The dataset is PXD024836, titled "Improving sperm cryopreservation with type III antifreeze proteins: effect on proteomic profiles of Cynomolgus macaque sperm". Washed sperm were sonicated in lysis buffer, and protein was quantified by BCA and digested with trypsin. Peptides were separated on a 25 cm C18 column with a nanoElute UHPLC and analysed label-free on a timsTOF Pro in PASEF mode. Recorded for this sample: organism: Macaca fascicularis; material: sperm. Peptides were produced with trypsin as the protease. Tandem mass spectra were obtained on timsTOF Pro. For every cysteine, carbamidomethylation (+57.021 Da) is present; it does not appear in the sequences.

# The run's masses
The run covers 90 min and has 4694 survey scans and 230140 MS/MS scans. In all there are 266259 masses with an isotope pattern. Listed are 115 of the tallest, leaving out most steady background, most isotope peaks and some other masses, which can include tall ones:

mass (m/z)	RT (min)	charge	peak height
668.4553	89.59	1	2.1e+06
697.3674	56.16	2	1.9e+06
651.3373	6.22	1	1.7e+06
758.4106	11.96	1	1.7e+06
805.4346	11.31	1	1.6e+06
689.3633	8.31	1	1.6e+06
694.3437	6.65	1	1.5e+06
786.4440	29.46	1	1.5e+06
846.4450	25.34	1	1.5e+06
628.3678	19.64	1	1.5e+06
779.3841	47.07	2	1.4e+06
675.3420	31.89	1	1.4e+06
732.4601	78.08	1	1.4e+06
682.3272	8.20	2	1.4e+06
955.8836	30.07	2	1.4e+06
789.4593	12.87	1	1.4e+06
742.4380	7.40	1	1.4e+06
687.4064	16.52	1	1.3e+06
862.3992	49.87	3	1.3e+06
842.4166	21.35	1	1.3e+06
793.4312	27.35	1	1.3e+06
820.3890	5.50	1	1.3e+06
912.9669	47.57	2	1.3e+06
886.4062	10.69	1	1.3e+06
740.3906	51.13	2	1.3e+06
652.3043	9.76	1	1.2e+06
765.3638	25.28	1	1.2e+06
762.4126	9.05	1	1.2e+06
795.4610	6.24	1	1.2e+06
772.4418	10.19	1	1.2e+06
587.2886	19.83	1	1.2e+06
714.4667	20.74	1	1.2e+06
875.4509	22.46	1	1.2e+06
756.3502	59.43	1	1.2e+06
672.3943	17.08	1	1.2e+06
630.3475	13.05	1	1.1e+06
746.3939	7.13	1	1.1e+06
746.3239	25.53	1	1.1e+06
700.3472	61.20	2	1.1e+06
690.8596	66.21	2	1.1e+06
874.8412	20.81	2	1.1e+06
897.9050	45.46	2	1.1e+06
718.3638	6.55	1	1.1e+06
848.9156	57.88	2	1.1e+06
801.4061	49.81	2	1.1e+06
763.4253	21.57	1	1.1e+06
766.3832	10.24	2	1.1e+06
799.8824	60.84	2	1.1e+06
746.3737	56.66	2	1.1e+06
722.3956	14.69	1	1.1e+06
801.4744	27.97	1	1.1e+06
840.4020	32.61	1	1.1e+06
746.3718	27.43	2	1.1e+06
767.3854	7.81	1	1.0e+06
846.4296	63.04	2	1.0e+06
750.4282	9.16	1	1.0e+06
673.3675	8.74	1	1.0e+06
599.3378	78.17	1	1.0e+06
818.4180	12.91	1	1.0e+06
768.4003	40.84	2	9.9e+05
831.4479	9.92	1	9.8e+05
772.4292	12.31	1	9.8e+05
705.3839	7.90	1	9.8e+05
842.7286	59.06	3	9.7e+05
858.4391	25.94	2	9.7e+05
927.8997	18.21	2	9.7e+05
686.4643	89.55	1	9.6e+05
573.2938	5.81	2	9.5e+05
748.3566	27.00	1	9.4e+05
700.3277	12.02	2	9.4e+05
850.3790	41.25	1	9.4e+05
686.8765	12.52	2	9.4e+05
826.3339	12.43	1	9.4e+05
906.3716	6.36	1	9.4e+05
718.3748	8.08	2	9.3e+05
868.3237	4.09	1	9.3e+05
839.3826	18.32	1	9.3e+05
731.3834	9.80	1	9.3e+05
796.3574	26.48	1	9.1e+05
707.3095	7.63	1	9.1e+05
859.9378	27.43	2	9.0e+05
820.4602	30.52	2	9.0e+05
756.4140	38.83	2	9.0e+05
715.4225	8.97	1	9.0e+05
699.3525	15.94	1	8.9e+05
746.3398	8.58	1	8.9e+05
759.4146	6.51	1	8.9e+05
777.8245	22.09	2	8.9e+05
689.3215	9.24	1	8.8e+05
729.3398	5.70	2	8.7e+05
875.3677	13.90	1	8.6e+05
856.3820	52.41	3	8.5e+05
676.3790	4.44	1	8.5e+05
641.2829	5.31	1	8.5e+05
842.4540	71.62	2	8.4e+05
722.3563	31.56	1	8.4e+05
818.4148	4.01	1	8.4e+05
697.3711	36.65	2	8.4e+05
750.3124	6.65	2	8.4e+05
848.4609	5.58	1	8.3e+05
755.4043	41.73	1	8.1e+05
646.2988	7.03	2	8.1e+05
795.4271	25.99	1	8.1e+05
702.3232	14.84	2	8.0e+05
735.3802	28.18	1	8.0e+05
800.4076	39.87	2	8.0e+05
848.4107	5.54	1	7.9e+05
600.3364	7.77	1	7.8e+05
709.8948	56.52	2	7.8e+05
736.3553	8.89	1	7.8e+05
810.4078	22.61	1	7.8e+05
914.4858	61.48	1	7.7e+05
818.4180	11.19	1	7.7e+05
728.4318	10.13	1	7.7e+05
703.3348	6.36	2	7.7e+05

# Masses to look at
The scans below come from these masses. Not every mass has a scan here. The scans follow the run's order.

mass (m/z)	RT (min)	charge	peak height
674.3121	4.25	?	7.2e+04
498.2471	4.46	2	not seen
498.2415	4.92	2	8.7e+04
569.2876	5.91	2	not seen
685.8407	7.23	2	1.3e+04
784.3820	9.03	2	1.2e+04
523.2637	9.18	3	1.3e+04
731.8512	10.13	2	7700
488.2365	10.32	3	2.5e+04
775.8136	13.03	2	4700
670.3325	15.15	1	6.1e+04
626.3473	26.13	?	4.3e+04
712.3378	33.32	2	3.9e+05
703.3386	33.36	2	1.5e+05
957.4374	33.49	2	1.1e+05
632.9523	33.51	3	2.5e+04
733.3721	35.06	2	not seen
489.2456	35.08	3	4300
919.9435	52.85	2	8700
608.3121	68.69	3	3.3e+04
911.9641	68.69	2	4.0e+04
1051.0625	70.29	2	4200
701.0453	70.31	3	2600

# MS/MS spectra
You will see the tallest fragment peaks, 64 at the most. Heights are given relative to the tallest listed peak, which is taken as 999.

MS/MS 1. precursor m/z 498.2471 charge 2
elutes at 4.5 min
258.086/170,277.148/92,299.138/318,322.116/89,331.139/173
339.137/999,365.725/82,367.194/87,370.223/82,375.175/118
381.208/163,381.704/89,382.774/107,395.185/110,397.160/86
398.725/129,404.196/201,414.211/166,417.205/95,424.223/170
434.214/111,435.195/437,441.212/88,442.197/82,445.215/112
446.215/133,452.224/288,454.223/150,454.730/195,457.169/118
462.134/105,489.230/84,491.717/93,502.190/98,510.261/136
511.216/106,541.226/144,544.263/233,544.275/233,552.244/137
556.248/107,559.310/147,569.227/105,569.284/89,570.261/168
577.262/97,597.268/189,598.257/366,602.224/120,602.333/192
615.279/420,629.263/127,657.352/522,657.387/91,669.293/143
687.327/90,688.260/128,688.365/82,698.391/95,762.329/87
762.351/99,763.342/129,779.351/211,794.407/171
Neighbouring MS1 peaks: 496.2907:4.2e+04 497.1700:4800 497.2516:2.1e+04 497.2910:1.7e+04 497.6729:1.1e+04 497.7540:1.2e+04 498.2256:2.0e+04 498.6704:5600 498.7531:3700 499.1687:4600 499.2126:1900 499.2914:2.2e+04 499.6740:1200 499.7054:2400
Explained peaks: 381.208 (y3 +YAK), 544.275 (y4 +Y), 657.352 (y5 +I), 794.407 (y6 +H), 454.730 (y7^2 +N), 339.137 (b3 +SNH), 452.224 (b4 +I), 615.279 (b5 +Y), 446.215 (y7-NH3^2), 322.116 (b3-NH3), 434.214 (b4-H2O), 435.195 (b4-NH3), 597.268 (b5-H2O), 598.257 (b5-NH3), 299.138 (b5-H2O^2), 424.223 (a4), 414.211 (internal HIY)
Proposed peptides:
1. SNHIYYAK (confidence 98%)

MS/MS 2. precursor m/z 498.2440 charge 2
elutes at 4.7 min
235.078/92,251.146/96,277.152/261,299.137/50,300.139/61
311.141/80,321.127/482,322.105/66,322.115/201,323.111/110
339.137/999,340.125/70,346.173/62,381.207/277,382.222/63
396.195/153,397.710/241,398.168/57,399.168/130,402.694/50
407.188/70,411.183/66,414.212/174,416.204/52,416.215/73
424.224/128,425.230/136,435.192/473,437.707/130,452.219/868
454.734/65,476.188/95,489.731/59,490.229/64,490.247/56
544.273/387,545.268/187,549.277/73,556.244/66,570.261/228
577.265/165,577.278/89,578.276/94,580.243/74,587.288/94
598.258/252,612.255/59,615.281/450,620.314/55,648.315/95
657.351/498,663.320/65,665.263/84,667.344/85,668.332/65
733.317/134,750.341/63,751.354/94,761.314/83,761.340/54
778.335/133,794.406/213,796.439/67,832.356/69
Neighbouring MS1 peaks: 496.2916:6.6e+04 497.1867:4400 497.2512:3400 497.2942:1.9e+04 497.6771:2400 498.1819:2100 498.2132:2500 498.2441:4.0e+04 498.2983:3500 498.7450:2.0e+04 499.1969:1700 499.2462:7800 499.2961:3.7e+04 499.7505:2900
The same precursor as scan 1 and at about the same time. Recurring here: scan 1's b3, b4, b5, y3, y4, y5, y6 and y7^2.
Explained peaks: 381.207 (y3 +YAK), 544.273 (y4 +Y), 657.351 (y5 +I), 794.406 (y6 +H), 397.710 (y6^2), 454.734 (y7^2 +N), 339.137 (b3 +SNH), 452.219 (b4 +I), 615.281 (b5 +Y), 778.335 (b6 +Y), 321.127 (b3-H2O), 322.115 (b3-NH3), 435.192 (b4-NH3), 598.258 (b5-NH3), 299.137 (b5-H2O^2), 761.314 (b6-NH3), 832.356 (b7-NH3), 311.141 (a3), 424.224 (a4), 587.288 (a5), 489.731 (prec-NH3^2), 251.146 (internal HI), 277.152 (internal IY), 398.168 (internal YYA), 577.265 (internal HIYY), 490.229 (prec-NH3^2 isotope)
Proposed peptides:
1. SNHIYYAK (confidence 99%)

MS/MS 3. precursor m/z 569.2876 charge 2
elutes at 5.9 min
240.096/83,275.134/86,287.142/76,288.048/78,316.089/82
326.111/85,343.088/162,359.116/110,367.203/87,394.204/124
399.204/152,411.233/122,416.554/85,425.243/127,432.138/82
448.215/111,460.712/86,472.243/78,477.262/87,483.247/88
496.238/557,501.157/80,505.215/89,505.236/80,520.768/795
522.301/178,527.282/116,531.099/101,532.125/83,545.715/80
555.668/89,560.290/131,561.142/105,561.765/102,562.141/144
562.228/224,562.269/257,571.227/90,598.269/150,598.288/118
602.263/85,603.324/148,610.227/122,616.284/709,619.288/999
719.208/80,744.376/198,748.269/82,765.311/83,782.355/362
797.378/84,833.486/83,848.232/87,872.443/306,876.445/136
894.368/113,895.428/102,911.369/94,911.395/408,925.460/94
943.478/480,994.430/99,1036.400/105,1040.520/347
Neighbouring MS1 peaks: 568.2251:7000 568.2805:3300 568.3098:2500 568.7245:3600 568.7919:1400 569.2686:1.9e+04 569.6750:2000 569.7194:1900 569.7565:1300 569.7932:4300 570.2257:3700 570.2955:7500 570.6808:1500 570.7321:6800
Explained peaks: 616.284 (y5), 744.376 (y6 +K), 872.443 (y8 +GA), 943.478 (y9 +A), 472.243 (y9^2), 1040.520 (y10 +P), 520.768 (y10^2), 394.204 (b5), 522.301 (b6 +K), 876.445 (b9 +PQE), 496.238 (b10^2 +D), 598.288 (y5-H2O), 399.204 (y7-H2O^2), 925.460 (y9-H2O), 560.290 (prec-H2O^2), 425.243 (internal AKPQ), 483.247 (internal KPQE)
Proposed peptides:
1. PPAGAKPQEDK (confidence 90%)

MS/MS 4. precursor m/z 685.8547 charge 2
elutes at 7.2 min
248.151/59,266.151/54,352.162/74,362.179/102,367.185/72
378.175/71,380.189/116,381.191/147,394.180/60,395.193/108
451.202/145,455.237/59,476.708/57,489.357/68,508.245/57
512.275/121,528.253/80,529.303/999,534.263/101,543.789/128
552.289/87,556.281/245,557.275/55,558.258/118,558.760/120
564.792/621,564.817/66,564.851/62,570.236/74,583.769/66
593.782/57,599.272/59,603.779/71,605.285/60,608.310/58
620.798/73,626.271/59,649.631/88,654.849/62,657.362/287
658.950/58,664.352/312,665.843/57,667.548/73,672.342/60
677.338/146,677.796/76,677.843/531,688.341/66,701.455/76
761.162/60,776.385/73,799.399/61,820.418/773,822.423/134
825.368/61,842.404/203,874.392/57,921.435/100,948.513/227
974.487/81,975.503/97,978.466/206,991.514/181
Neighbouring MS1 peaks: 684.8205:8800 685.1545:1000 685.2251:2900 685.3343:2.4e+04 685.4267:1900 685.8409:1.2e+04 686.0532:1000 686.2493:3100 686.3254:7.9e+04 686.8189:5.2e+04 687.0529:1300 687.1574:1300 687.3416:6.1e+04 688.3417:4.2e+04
Explained peaks: no assignments
Proposed peptides: not identified

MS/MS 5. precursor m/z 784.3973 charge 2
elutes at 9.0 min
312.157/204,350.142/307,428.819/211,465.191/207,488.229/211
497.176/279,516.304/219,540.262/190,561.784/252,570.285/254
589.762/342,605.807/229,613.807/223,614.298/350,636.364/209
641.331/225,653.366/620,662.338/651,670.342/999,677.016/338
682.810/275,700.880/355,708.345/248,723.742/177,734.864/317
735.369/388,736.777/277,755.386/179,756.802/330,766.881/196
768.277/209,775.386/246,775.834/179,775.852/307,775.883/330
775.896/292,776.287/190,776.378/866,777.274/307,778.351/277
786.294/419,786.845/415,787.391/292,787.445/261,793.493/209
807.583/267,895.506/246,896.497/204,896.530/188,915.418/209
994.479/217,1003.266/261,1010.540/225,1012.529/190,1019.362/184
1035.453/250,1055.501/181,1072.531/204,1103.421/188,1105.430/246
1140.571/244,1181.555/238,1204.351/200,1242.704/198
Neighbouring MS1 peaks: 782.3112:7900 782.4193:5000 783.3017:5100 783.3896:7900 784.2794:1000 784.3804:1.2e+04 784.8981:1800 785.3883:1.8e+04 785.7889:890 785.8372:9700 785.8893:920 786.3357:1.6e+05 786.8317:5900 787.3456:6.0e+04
Explained peaks: 516.304 (y4), 653.366 (y5 +H), 895.506 (y7 +KN), 1010.540 (y8 +D), 570.285 (y9^2 +E), 613.807 (y10^2 +S), 670.342 (y11^2 +L), 734.864 (y12^2 +E), 915.418 (b8), 1181.555 (b10 +HE), 561.784 (y9-NH3^2), 540.262 (b5-H2O), 1035.453 (b9-NH3), 775.386 (prec-H2O^2), 775.896 (prec-NH3^2), 735.369 (y12^2 isotope), 775.883 (prec-H2O^2 isotope)
Proposed peptides:
1. VELSEDKNHEVLR (confidence 99%)

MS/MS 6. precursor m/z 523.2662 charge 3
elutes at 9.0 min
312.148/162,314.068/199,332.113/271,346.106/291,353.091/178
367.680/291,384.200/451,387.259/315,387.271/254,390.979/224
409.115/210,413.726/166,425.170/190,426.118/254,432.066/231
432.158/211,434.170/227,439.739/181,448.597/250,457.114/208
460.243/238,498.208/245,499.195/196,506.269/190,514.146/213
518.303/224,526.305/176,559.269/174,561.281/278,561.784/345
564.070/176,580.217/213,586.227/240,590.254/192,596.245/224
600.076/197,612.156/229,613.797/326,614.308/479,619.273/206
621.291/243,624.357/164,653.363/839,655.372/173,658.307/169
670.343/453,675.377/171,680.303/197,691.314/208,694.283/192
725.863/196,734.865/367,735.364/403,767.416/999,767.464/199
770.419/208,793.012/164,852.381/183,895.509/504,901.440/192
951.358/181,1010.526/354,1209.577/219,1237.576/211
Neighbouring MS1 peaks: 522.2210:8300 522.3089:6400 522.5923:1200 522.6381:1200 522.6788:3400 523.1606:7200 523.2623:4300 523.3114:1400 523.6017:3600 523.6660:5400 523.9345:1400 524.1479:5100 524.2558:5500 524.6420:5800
Same neutral mass as scan 5, at another charge and at about the same time. Shared peaks include scan 5's y5, y7, y8, y10^2, y11^2 and y12^2.
Explained peaks: 387.271 (y3 +VLR), 653.363 (y5 +HE), 767.416 (y6 +N), 384.200 (y6^2), 895.509 (y7 +K), 1010.526 (y8 +D), 613.797 (y10^2 +SE), 670.343 (y11^2 +L), 734.865 (y12^2 +E), 439.739 (y7-NH3^2), 561.281 (y9-H2O^2), 561.784 (y9-NH3^2), 1209.577 (y10-NH3), 725.863 (y12-H2O^2), 735.364 (y12^2 isotope)
Proposed peptides:
1. VELSEDKNHEVLR (confidence 99%)

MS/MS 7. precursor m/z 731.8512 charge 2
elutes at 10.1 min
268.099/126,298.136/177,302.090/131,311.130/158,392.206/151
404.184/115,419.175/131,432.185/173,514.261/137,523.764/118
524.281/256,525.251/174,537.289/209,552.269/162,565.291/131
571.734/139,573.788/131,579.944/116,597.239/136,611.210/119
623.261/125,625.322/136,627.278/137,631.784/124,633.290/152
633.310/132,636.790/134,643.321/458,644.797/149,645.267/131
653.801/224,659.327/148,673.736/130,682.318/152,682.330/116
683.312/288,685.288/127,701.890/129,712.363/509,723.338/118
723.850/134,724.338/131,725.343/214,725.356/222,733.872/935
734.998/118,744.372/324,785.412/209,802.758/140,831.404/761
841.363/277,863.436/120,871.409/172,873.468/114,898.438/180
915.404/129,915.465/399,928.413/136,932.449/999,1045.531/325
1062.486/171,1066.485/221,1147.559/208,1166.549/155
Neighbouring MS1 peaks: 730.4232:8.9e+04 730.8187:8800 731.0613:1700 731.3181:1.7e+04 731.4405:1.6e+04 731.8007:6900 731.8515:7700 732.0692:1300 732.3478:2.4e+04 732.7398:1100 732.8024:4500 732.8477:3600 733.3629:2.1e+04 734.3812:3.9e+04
Explained peaks: 643.321 (y5), 744.372 (y6 +T), 831.404 (y7 +S), 932.449 (y8 +T), 1045.531 (y9 +L), 573.788 (y10^2 +T), 653.801 (y11^2 +C), 682.318 (y12^2 +G), 644.797 (b12^2), 514.261 (y9-H2O^2), 723.338 (prec-NH3^2), 432.185 (internal GCTL)
Proposed peptides:
1. VGCTLTSTYAHPR (confidence 99%)

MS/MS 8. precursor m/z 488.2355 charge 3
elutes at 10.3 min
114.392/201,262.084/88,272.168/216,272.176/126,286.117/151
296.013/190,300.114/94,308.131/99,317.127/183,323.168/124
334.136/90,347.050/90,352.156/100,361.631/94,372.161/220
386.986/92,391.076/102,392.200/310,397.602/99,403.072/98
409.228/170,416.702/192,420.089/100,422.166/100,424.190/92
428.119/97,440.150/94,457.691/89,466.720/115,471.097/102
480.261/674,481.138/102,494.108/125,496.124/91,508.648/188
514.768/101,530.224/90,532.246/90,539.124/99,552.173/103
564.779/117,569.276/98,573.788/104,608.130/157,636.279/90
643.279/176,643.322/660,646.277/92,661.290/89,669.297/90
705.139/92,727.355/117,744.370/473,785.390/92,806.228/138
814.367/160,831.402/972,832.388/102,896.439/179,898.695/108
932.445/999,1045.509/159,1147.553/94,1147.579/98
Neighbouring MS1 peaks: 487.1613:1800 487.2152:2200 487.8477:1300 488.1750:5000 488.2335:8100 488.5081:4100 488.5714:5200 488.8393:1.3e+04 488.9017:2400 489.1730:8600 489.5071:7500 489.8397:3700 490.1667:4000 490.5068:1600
The same neutral mass as scan 7, at another charge and at about the same time. The peaks in common include scan 7's y5, y6, y7, y8 and y10^2.
Explained peaks: 272.176 (y2 +PR), 409.228 (y3 +H), 480.261 (y4 +A), 643.322 (y5 +Y), 744.370 (y6 +T), 831.402 (y7 +S), 932.445 (y8 +T), 466.720 (y8^2), 573.788 (y10^2 +TL), 317.127 (b3 +VGC), 392.200 (y3-NH3), 727.355 (y6-NH3), 814.367 (y7-NH3), 514.768 (y9-NH3^2), 564.779 (y10-H2O^2), 262.084 (internal CT), 372.161 (internal YAH)
Proposed peptides:
1. VGCTLTSTYAHPR (confidence 99%)

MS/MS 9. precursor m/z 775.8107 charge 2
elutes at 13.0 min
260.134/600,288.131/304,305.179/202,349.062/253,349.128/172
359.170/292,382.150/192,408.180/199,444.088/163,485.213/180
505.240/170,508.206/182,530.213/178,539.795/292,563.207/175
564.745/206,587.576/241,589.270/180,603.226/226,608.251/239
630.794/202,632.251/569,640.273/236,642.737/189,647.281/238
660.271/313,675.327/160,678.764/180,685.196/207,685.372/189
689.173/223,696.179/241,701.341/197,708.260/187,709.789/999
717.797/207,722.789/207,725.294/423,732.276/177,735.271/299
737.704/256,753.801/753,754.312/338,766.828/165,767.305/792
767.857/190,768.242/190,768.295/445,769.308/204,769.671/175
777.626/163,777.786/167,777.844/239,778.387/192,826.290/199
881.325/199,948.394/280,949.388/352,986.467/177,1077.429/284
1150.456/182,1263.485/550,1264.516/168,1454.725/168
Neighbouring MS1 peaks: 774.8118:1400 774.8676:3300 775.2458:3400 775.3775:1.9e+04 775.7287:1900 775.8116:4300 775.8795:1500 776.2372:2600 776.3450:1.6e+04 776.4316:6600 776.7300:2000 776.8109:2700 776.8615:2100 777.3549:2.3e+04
Explained peaks: 660.271 (y5), 948.394 (y7 +CK), 1077.429 (y8 +E), 1263.485 (y10 +AD), 632.251 (y10^2), 725.294 (y11^2 +W), 288.131 (b2 +TW), 359.170 (b3 +A), 603.226 (b5 +DE), 709.789 (b11^2), 530.213 (y8-H2O^2), 1150.456 (b9-NH3), 260.134 (a2), 767.305 (prec-NH3^2)
Proposed peptides:
1. TWADECKFEHNN (confidence 99%)

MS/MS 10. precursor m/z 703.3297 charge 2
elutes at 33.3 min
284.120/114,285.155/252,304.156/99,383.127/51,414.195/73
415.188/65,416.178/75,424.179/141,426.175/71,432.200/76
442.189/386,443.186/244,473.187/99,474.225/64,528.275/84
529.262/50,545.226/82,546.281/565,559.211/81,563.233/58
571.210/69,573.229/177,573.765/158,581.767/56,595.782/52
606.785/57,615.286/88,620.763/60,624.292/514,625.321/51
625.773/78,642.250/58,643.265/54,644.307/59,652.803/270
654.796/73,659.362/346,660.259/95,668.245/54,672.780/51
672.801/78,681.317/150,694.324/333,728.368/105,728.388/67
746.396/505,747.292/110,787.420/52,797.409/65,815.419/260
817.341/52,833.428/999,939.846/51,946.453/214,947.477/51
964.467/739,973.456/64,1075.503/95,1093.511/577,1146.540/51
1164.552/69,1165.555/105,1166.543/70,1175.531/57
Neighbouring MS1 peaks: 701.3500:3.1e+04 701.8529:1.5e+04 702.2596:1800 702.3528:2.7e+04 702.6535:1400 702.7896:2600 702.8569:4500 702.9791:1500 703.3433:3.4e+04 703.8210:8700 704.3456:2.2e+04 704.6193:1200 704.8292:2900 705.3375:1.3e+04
Explained peaks: 304.156 (y2 +ER), 546.281 (y4 +LE), 659.362 (y5 +I), 746.396 (y6 +S), 833.428 (y7 +S), 964.467 (y8 +M), 1093.511 (y9 +E), 1164.552 (y10 +A), 624.292 (y11^2 +T[Dehydrated]), 652.803 (y12^2 +G), 442.189 (b5), 573.229 (b6 +M), 660.259 (b7 +S), 747.292 (b8 +S), 973.456 (b10 +IL), 415.188 (y3-H2O), 416.178 (y3-NH3), 528.275 (y4-H2O), 529.262 (y4-NH3), 728.388 (y6-H2O), 815.419 (y7-H2O), 946.453 (y8-H2O), 474.225 (y8-NH3^2), 1075.503 (y9-H2O), 1146.540 (y10-H2O), 573.765 (y10-H2O^2), 615.286 (y11-H2O^2), 424.179 (b5-H2O), 642.250 (b7-H2O), 414.195 (a5), 694.324 (prec-H2O^2), 284.120 (internal T[Dehydrated]AE)
Proposed peptides:
1. TGT[Dehydrated]AEMSSILEER (confidence 75%)
2. T[Dehydrated]GTAEMSSILEER (confidence 10%)
3. anything else (confidence 15%)
The doubt is over which residue is modified.

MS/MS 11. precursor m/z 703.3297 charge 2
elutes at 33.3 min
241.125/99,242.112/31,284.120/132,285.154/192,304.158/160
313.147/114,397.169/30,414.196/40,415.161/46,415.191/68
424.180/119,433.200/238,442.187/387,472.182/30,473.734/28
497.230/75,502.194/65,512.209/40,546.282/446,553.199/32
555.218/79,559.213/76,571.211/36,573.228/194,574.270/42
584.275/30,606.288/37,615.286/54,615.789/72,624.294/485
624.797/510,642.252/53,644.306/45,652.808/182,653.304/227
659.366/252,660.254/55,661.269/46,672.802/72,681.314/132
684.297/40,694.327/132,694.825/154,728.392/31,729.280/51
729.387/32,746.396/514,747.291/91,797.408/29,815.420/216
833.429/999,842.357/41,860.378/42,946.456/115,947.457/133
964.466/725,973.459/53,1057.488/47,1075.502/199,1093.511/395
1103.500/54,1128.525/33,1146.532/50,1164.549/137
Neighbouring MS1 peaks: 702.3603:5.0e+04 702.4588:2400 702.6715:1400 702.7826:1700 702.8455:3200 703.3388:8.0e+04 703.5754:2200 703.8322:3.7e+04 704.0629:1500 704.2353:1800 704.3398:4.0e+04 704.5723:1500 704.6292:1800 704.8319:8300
Explained peaks: 304.158 (y2 +ER), 433.200 (y3 +E), 546.282 (y4 +L), 659.366 (y5 +I), 746.396 (y6 +S), 833.429 (y7 +S), 964.466 (y8 +M), 1093.511 (y9 +E), 1164.549 (y10 +A), 624.294 (y11^2 +T[Dehydrated]), 652.808 (y12^2 +G), 242.112 (b3 +TGT[Dehydrated]), 313.147 (b4 +A), 442.187 (b5 +E), 573.228 (b6 +M), 660.254 (b7 +S), 747.291 (b8 +S), 860.378 (b9 +I), 973.459 (b10 +L), 415.191 (y3-H2O), 728.392 (y6-H2O), 815.420 (y7-H2O), 946.456 (y8-H2O), 473.734 (y8-H2O^2), 1075.502 (y9-H2O), 1146.532 (y10-H2O), 574.270 (y10-NH3^2), 615.286 (y11-H2O^2), 615.789 (y11-NH3^2), 424.180 (b5-H2O), 555.218 (b6-H2O), 642.252 (b7-H2O), 729.280 (b8-H2O), 842.357 (b9-H2O), 285.154 (a4), 414.196 (a5), 694.327 (prec-H2O^2), 284.120 (internal T[Dehydrated]AE), 415.161 (internal T[Dehydrated]AEM), 624.797 (y11^2 isotope), 653.304 (y12^2 isotope), 694.825 (prec-H2O^2 isotope), 947.457 (y8-H2O isotope)
Proposed peptides:
1. TGT[Dehydrated]AEMSSILEER (confidence 50%)
2. TGTAE[Dehydrated]MSSILEER (confidence 30%)
3. T[Dehydrated]GTAEMSSILEER (confidence 5%)
The doubt is over which residue is modified.

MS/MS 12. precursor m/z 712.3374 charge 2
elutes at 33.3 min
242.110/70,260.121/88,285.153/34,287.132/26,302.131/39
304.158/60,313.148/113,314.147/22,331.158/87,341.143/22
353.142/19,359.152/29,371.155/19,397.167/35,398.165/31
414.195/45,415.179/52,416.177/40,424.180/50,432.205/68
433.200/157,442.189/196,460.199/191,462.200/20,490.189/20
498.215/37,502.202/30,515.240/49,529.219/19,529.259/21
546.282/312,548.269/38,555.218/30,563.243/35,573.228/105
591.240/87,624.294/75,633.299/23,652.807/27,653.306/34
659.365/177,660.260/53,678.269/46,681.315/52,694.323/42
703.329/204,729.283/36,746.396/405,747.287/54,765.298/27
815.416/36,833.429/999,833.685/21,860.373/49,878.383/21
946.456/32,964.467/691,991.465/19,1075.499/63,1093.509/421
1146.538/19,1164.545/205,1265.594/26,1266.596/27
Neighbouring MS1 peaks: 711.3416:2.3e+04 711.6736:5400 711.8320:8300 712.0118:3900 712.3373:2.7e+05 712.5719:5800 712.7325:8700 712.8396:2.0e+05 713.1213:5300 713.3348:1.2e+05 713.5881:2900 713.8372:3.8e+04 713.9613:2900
Explained peaks: 304.158 (y2 +ER), 433.200 (y3 +E), 546.282 (y4 +L), 659.365 (y5 +I), 746.396 (y6 +S), 833.429 (y7 +S), 964.467 (y8 +M), 1093.509 (y9 +E), 1164.545 (y10 +A), 1265.594 (y11 +T), 633.299 (y11^2), 260.121 (b3 +TGT), 331.158 (b4 +A), 460.199 (b5 +E), 591.240 (b6 +M), 678.269 (b7 +S), 765.298 (b8 +S), 878.383 (b9 +I), 991.465 (b10 +L), 287.132 (y2-NH3), 416.177 (y3-NH3), 529.259 (y4-NH3), 815.416 (y7-H2O), 946.456 (y8-H2O), 1075.499 (y9-H2O), 1146.538 (y10-H2O), 624.294 (y11-H2O^2), 652.807 (y12-H2O^2), 242.110 (b3-H2O), 313.148 (b4-H2O), 442.189 (b5-H2O), 573.228 (b6-H2O), 660.260 (b7-H2O), 747.287 (b8-H2O), 860.373 (b9-H2O), 432.205 (a5), 563.243 (a6), 703.329 (prec-H2O^2), 302.131 (internal TAE), 359.152 (internal GTAE), 653.306 (y12-H2O^2 isotope), 1266.596 (y11 isotope)
Proposed peptides:
1. TGTAEMSSILEER (confidence 99%)

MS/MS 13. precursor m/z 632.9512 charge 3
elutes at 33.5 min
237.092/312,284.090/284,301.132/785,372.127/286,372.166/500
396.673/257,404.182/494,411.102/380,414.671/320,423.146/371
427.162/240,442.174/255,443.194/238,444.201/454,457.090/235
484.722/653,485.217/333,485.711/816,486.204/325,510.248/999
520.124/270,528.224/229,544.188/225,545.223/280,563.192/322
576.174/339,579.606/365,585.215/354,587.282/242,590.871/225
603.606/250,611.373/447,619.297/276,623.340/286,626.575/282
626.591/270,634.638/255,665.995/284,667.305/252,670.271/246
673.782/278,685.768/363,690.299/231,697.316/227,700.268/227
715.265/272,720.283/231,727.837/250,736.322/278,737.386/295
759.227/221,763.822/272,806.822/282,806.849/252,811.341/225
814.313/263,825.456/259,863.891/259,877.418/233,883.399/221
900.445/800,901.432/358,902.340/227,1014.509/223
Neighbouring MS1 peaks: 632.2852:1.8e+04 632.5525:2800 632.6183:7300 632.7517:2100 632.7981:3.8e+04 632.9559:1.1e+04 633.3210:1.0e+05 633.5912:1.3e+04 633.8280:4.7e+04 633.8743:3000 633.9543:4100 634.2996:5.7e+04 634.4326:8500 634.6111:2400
Explained peaks: 510.248 (y4), 623.340 (y5 +I), 737.386 (y6 +N), 900.445 (y7 +Y), 727.837 (y12^2), 301.132 (b2 +YH), 372.166 (b3 +A)
Proposed peptides:
1. YHAAPCN[Ammonia-loss]SIYNISFEK (confidence 35%)
2. anything else (confidence 65%)

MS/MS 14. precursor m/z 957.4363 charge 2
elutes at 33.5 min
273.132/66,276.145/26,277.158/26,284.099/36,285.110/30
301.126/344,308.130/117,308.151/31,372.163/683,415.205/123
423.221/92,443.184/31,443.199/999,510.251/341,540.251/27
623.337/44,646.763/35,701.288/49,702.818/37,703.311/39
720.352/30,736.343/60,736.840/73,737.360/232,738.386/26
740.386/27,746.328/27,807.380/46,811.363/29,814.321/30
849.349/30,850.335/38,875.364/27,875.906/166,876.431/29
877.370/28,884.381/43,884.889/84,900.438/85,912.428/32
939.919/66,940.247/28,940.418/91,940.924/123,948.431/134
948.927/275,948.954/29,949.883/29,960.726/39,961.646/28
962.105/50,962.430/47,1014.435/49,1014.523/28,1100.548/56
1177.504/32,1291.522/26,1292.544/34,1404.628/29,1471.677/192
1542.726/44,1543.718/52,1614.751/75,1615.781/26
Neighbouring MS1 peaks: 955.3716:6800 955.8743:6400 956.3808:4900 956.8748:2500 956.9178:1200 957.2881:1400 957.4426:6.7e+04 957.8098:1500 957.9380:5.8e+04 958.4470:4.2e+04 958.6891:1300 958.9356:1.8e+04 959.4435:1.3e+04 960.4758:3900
Explained peaks: 423.221 (y3 +FEK), 510.251 (y4 +S), 623.337 (y5 +I), 900.438 (y7 +YN), 1100.548 (y9 +SI), 1471.677 (y12 +PCN), 736.343 (y12^2), 1542.726 (y13 +A), 807.380 (y14^2 +A), 875.906 (y15^2 +H), 301.126 (b2 +YH), 372.163 (b3 +A), 443.199 (b4 +A), 540.251 (b5 +P), 814.321 (b7 +CN), 1014.435 (b9 +SI), 1177.504 (b10 +Y), 1291.522 (b11 +N), 1404.628 (b12 +I), 702.818 (b12^2), 746.328 (b13^2 +S), 884.381 (b15^2 +FE), 720.352 (y6-NH3), 811.363 (b14-NH3^2), 273.132 (a2), 415.205 (a4), 948.431 (prec-H2O^2), 948.927 (prec-NH3^2), 736.840 (y12^2 isotope), 884.889 (b15^2 isotope), 1543.718 (y13 isotope)
Proposed peptides:
1. YHAAPCNSIYNISFEK (confidence 99%)

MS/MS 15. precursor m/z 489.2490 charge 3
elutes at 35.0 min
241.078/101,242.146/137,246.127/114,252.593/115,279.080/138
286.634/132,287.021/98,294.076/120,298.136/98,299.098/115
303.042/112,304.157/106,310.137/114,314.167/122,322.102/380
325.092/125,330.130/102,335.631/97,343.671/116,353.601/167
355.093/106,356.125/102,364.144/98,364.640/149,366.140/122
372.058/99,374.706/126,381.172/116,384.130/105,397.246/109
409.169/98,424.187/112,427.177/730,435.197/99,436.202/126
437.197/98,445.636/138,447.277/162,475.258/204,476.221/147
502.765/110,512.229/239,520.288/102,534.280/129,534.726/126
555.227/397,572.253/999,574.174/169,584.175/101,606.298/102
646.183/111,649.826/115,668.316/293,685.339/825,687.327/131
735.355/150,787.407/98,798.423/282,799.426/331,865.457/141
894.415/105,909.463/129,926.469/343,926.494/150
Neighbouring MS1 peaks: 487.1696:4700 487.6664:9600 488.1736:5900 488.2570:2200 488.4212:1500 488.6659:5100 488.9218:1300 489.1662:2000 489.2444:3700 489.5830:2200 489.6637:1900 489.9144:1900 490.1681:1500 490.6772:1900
Explained peaks: 304.157 (y2 +ER), 435.197 (y3 +M), 572.253 (y4 +H), 286.634 (y4^2), 685.339 (y5 +I), 798.423 (y6 +I), 926.469 (y7 +Q), 520.288 (y8^2 +I), 298.136 (b3 +PAE), 427.177 (b4 +E), 668.316 (b6 +IQ), 555.227 (y4-NH3), 909.463 (y7-NH3), 409.169 (b4-H2O)
Proposed peptides:
1. PAEEIQIIHMER (confidence 99%)

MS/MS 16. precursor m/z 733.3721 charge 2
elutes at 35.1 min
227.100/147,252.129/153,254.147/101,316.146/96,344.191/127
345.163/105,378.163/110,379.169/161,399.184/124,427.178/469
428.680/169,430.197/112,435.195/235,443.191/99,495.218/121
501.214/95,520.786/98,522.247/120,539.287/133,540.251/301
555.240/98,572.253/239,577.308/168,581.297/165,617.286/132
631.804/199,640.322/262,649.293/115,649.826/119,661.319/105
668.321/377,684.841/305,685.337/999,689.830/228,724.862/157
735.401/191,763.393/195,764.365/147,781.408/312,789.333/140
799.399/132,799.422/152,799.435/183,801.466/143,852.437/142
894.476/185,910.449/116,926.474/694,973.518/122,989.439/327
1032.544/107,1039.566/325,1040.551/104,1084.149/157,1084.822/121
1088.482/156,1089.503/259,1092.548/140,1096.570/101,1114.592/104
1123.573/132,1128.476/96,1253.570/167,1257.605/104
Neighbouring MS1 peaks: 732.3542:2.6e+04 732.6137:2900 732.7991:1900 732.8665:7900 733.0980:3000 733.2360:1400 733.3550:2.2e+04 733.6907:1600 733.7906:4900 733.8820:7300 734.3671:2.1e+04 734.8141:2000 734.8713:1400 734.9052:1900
Same neutral mass as scan 15, at another charge and at about the same time. Recurring here: scan 15's b4, b6, y3, y4, y5 and y7.
Explained peaks: 435.195 (y3 +MER), 572.253 (y4 +H), 685.337 (y5 +I), 926.474 (y7 +QI), 1039.566 (y8 +I), 684.841 (y11^2 +AEE), 427.178 (b4), 540.251 (b5 +I), 668.321 (b6 +Q), 781.408 (b7 +I), 894.476 (b8 +I), 555.240 (y4-NH3), 640.322 (y10-H2O^2), 522.247 (b5-H2O), 763.393 (b7-H2O), 764.365 (b7-NH3), 399.184 (a4), 724.862 (prec-NH3^2)
Proposed peptides:
1. PAEEIQIIHMER (confidence 99%)

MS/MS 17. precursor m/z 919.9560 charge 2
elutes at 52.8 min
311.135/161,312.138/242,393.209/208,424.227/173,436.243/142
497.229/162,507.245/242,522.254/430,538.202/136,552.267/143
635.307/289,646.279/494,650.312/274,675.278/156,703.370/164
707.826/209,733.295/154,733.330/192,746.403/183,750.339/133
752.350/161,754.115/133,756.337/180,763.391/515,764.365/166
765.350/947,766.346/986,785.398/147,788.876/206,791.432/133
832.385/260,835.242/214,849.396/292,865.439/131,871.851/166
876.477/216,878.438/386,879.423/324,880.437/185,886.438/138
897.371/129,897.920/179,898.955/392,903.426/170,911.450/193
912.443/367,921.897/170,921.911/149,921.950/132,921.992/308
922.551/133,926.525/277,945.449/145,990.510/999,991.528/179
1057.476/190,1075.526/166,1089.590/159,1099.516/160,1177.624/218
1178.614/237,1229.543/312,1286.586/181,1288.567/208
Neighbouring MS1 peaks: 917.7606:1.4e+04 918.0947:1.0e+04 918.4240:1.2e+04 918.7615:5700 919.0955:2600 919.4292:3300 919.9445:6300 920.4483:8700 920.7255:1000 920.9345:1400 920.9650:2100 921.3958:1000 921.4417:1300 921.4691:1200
Explained peaks: 393.209 (y3 +VM[Oxidation]K), 522.254 (y4 +E), 650.312 (y5 +Q), 763.391 (y6 +L), 876.477 (y7 +L), 990.510 (y9 +GG), 1089.590 (y10 +V), 750.339 (b7), 849.396 (b8 +V), 926.525 (y9-CH4SO), 646.279 (b6-NH3), 733.295 (b7-NH3), 832.385 (b8-NH3), 945.449 (b10-H2O), 911.450 (prec-NH3^2)
Proposed peptides:
1. AAEK[Carbamyl]GYSVGGLLQEVM[Oxidation]K (confidence 35%)
2. anything else (confidence 65%)

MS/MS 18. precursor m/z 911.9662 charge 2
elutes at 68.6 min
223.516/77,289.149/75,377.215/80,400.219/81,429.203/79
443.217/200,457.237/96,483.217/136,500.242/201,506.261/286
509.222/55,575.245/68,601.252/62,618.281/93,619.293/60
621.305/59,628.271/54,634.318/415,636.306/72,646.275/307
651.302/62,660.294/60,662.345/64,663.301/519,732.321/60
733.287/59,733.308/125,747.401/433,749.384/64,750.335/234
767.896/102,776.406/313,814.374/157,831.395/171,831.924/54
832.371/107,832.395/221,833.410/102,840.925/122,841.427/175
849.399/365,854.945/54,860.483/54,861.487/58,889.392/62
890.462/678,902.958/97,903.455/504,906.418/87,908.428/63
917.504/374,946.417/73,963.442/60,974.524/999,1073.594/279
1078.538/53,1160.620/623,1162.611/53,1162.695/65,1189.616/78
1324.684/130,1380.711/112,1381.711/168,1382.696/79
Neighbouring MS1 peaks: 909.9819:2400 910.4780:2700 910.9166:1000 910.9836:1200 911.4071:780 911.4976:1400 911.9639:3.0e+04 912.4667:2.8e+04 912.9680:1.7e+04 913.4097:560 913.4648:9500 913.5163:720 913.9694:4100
Explained peaks: 377.215 (y3 +VMK), 506.261 (y4 +E), 634.318 (y5 +Q), 747.401 (y6 +L), 860.483 (y7 +L), 917.504 (y8 +G), 974.524 (y9 +G), 1073.594 (y10 +V), 1160.620 (y11 +S), 662.345 (y12^2 +Y), 1380.711 (y13 +G), 776.406 (y14^2 +K[Carbamyl]), 840.925 (y15^2 +E), 443.217 (b4), 500.242 (b5 +G), 663.301 (b6 +Y), 750.335 (b7 +S), 849.399 (b8 +V), 906.418 (b9 +G), 963.442 (b10 +G), 1189.616 (b12 +LL), 767.896 (y14-NH3^2), 831.924 (y15-H2O^2), 483.217 (b5-NH3), 646.275 (b6-NH3), 732.321 (b7-H2O), 733.308 (b7-NH3), 831.395 (b8-H2O), 832.371 (b8-NH3), 889.392 (b9-NH3), 946.417 (b10-NH3), 902.958 (prec-H2O^2), 903.455 (prec-NH3^2), 429.203 (internal AEK[Carbamyl]G), 841.427 (y15^2 isotope), 861.487 (y7 isotope), 1381.711 (y13 isotope)
Proposed peptides:
1. AAEK[Carbamyl]GYSVGGLLQEVMK (confidence 85%)
2. [Carbamyl]-AAEKGYSVGGLLQEVMK (confidence 5%)
The doubt is over which residue is modified.

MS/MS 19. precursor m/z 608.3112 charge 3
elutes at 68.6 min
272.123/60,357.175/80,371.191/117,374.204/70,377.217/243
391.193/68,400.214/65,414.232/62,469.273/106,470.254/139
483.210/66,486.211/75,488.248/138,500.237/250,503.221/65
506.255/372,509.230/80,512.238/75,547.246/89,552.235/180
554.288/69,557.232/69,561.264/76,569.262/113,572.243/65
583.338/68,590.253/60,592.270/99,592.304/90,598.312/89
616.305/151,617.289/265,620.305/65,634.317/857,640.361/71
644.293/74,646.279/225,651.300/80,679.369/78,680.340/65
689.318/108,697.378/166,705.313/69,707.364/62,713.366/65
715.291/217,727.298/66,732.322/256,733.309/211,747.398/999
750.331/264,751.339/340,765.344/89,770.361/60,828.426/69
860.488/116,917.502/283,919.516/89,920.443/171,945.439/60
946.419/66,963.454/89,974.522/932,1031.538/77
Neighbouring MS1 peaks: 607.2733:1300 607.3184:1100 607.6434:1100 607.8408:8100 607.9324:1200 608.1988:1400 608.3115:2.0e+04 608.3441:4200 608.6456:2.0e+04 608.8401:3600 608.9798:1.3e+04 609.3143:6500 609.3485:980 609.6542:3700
Explained peaks: no assignments
Proposed peptides: unknown

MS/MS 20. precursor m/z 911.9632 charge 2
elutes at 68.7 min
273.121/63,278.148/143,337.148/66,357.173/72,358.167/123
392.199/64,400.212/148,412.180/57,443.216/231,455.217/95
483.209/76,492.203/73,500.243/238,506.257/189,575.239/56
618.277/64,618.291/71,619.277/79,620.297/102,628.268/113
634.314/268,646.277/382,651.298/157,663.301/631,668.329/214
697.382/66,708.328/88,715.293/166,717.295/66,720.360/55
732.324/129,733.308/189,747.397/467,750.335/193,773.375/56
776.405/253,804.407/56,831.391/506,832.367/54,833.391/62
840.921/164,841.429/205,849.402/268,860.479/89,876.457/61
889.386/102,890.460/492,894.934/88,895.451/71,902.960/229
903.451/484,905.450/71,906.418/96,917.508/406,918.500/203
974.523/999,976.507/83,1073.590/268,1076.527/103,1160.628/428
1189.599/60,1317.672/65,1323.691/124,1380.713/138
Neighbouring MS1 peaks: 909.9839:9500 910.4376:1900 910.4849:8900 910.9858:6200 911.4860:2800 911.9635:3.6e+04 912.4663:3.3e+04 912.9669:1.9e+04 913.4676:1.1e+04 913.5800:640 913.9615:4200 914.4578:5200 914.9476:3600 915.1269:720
Same precursor as scan 18 and at about the same time. Shared peaks include that scan's y7, y8, y9, y10, y11, y13, y14^2 and y15^2.
Explained peaks: 278.148 (y2 +MK), 506.257 (y4 +EV), 634.314 (y5 +Q), 747.397 (y6 +L), 860.479 (y7 +L), 917.508 (y8 +G), 974.523 (y9 +G), 1073.590 (y10 +V), 1160.628 (y11 +S), 1323.691 (y12 +Y), 1380.713 (y13 +G), 776.405 (y14^2 +K[Carbamyl]), 840.921 (y15^2 +E), 876.457 (y16^2 +A), 443.216 (b4), 500.243 (b5 +G), 663.301 (b6 +Y), 750.335 (b7 +S), 849.402 (b8 +V), 906.418 (b9 +G), 1076.527 (b11 +GL), 1189.599 (b12 +L), 1317.672 (b13 +Q), 483.209 (b5-NH3), 646.277 (b6-NH3), 732.324 (b7-H2O), 733.308 (b7-NH3), 831.391 (b8-H2O), 832.367 (b8-NH3), 889.386 (b9-NH3), 902.960 (prec-H2O^2), 903.451 (prec-NH3^2), 357.173 (internal QEV), 358.167 (internal EK[Carbamyl]G), 841.429 (y15^2 isotope)
Proposed peptides:
1. AAEK[Carbamyl]GYSVGGLLQEVMK (confidence 90%)

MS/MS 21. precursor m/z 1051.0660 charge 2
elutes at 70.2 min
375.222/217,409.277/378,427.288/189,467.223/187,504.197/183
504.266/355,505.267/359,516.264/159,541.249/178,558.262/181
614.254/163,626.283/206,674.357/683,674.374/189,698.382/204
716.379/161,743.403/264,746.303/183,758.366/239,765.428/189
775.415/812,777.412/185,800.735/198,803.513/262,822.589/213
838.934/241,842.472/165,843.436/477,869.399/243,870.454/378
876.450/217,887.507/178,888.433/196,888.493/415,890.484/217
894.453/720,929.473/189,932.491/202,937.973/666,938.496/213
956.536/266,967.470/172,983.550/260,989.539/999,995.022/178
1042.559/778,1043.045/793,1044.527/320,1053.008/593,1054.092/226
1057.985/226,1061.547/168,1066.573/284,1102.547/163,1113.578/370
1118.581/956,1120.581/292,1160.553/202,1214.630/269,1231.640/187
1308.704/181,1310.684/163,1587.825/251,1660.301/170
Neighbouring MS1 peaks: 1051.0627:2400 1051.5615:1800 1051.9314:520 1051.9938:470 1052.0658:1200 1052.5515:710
Explained peaks: 375.222 (y3 +DLK), 504.266 (y4 +E), 674.374 (y6 +GL), 775.415 (y7 +T), 888.493 (y8 +I), 989.539 (y9 +T), 1118.581 (y10 +E), 1587.825 (y14), 894.453 (y16^2 +LS), 937.973 (y17^2 +S), 427.288 (b4), 870.454 (b8), 983.550 (b9 +I), 1214.630 (y11-NH3), 929.473 (y17-NH3^2), 409.277 (b4-H2O), 1308.704 (b12-H2O), 842.472 (a8), 1042.559 (prec-NH3^2)
Proposed peptides:
1. ILSLSNNQIETITGLEDLK (confidence 99%)

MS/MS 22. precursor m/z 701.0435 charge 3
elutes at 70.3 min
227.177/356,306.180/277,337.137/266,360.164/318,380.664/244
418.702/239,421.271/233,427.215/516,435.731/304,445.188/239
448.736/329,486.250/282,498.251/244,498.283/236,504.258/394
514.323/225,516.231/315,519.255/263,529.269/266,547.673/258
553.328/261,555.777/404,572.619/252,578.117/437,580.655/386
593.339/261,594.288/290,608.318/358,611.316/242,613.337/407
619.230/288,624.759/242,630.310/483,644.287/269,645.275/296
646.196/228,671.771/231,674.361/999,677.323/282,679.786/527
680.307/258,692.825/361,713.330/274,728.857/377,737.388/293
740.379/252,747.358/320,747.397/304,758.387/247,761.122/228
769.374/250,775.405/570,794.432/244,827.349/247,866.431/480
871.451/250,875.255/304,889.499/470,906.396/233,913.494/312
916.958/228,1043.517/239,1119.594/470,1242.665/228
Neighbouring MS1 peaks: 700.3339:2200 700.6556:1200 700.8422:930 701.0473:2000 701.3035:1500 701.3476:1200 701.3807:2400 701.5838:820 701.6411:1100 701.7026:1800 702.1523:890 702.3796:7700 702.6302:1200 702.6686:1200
Same neutral mass as scan 21, at another charge and at about the same time. Recurring here: that scan's y4, y6 and y7.
Explained peaks: 504.258 (y4), 674.361 (y6 +GL), 775.405 (y7 +T), 737.388 (y13^2), 227.177 (b2 +IL), 514.323 (b5 +SLS), 486.250 (y4-H2O), 758.387 (y7-NH3), 871.451 (y8-NH3), 728.857 (y13-NH3^2)
Proposed peptides:
1. ILSLSNNQIETITGLEDLK (confidence 90%)

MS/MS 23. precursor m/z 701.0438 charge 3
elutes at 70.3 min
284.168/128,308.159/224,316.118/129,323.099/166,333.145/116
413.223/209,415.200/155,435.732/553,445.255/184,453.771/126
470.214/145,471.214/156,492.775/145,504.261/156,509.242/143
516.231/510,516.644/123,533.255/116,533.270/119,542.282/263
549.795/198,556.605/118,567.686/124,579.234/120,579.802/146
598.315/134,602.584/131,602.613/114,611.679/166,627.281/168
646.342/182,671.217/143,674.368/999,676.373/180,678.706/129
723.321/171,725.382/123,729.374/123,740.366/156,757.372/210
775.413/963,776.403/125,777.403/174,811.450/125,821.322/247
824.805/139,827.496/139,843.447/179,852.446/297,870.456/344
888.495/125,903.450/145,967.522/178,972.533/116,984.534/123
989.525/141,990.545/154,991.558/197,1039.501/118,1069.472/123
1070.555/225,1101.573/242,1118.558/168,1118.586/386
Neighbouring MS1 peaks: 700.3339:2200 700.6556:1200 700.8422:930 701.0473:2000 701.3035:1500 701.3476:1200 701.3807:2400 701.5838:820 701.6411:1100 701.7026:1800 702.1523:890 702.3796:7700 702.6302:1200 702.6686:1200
The same precursor as scan 22 and at about the same time. Recurring here: scan 22's y4, y6 and y7.
Explained peaks: 504.261 (y4), 674.368 (y6 +GL), 775.413 (y7 +T), 888.495 (y8 +I), 1118.586 (y10 +ET), 870.456 (b8), 725.382 (b7-NH3), 852.446 (b8-H2O)
Proposed peptides:
1. ILSLSNNQIETITGLEDLK (confidence 90%)

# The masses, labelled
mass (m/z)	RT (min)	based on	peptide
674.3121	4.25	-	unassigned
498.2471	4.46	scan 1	SNHIYYAK
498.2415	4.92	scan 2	SNHIYYAK
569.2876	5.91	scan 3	PPAGAKPQEDK
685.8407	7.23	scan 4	unassigned
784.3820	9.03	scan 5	VELSEDKNHEVLR
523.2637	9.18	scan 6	VELSEDKNHEVLR
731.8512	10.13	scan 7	VGCTLTSTYAHPR
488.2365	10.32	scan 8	VGCTLTSTYAHPR
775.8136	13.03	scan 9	TWADECKFEHNN
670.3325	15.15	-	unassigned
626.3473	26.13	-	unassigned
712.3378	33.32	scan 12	TGTAEMSSILEER
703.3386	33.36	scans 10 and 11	TGT[Dehydrated]AEMSSILEER (site uncertain)
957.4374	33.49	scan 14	YHAAPCNSIYNISFEK
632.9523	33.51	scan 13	YHAAPCN[Ammonia-loss]SIYNISFEK (only a guess)
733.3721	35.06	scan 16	PAEEIQIIHMER
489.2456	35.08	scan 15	PAEEIQIIHMER
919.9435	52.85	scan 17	AAEK[Carbamyl]GYSVGGLLQEVM[Oxidation]K (only a guess)
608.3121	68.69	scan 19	unassigned
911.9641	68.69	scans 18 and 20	AAEK[Carbamyl]GYSVGGLLQEVMK
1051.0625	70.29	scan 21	ILSLSNNQIETITGLEDLK
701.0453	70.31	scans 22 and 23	ILSLSNNQIETITGLEDLK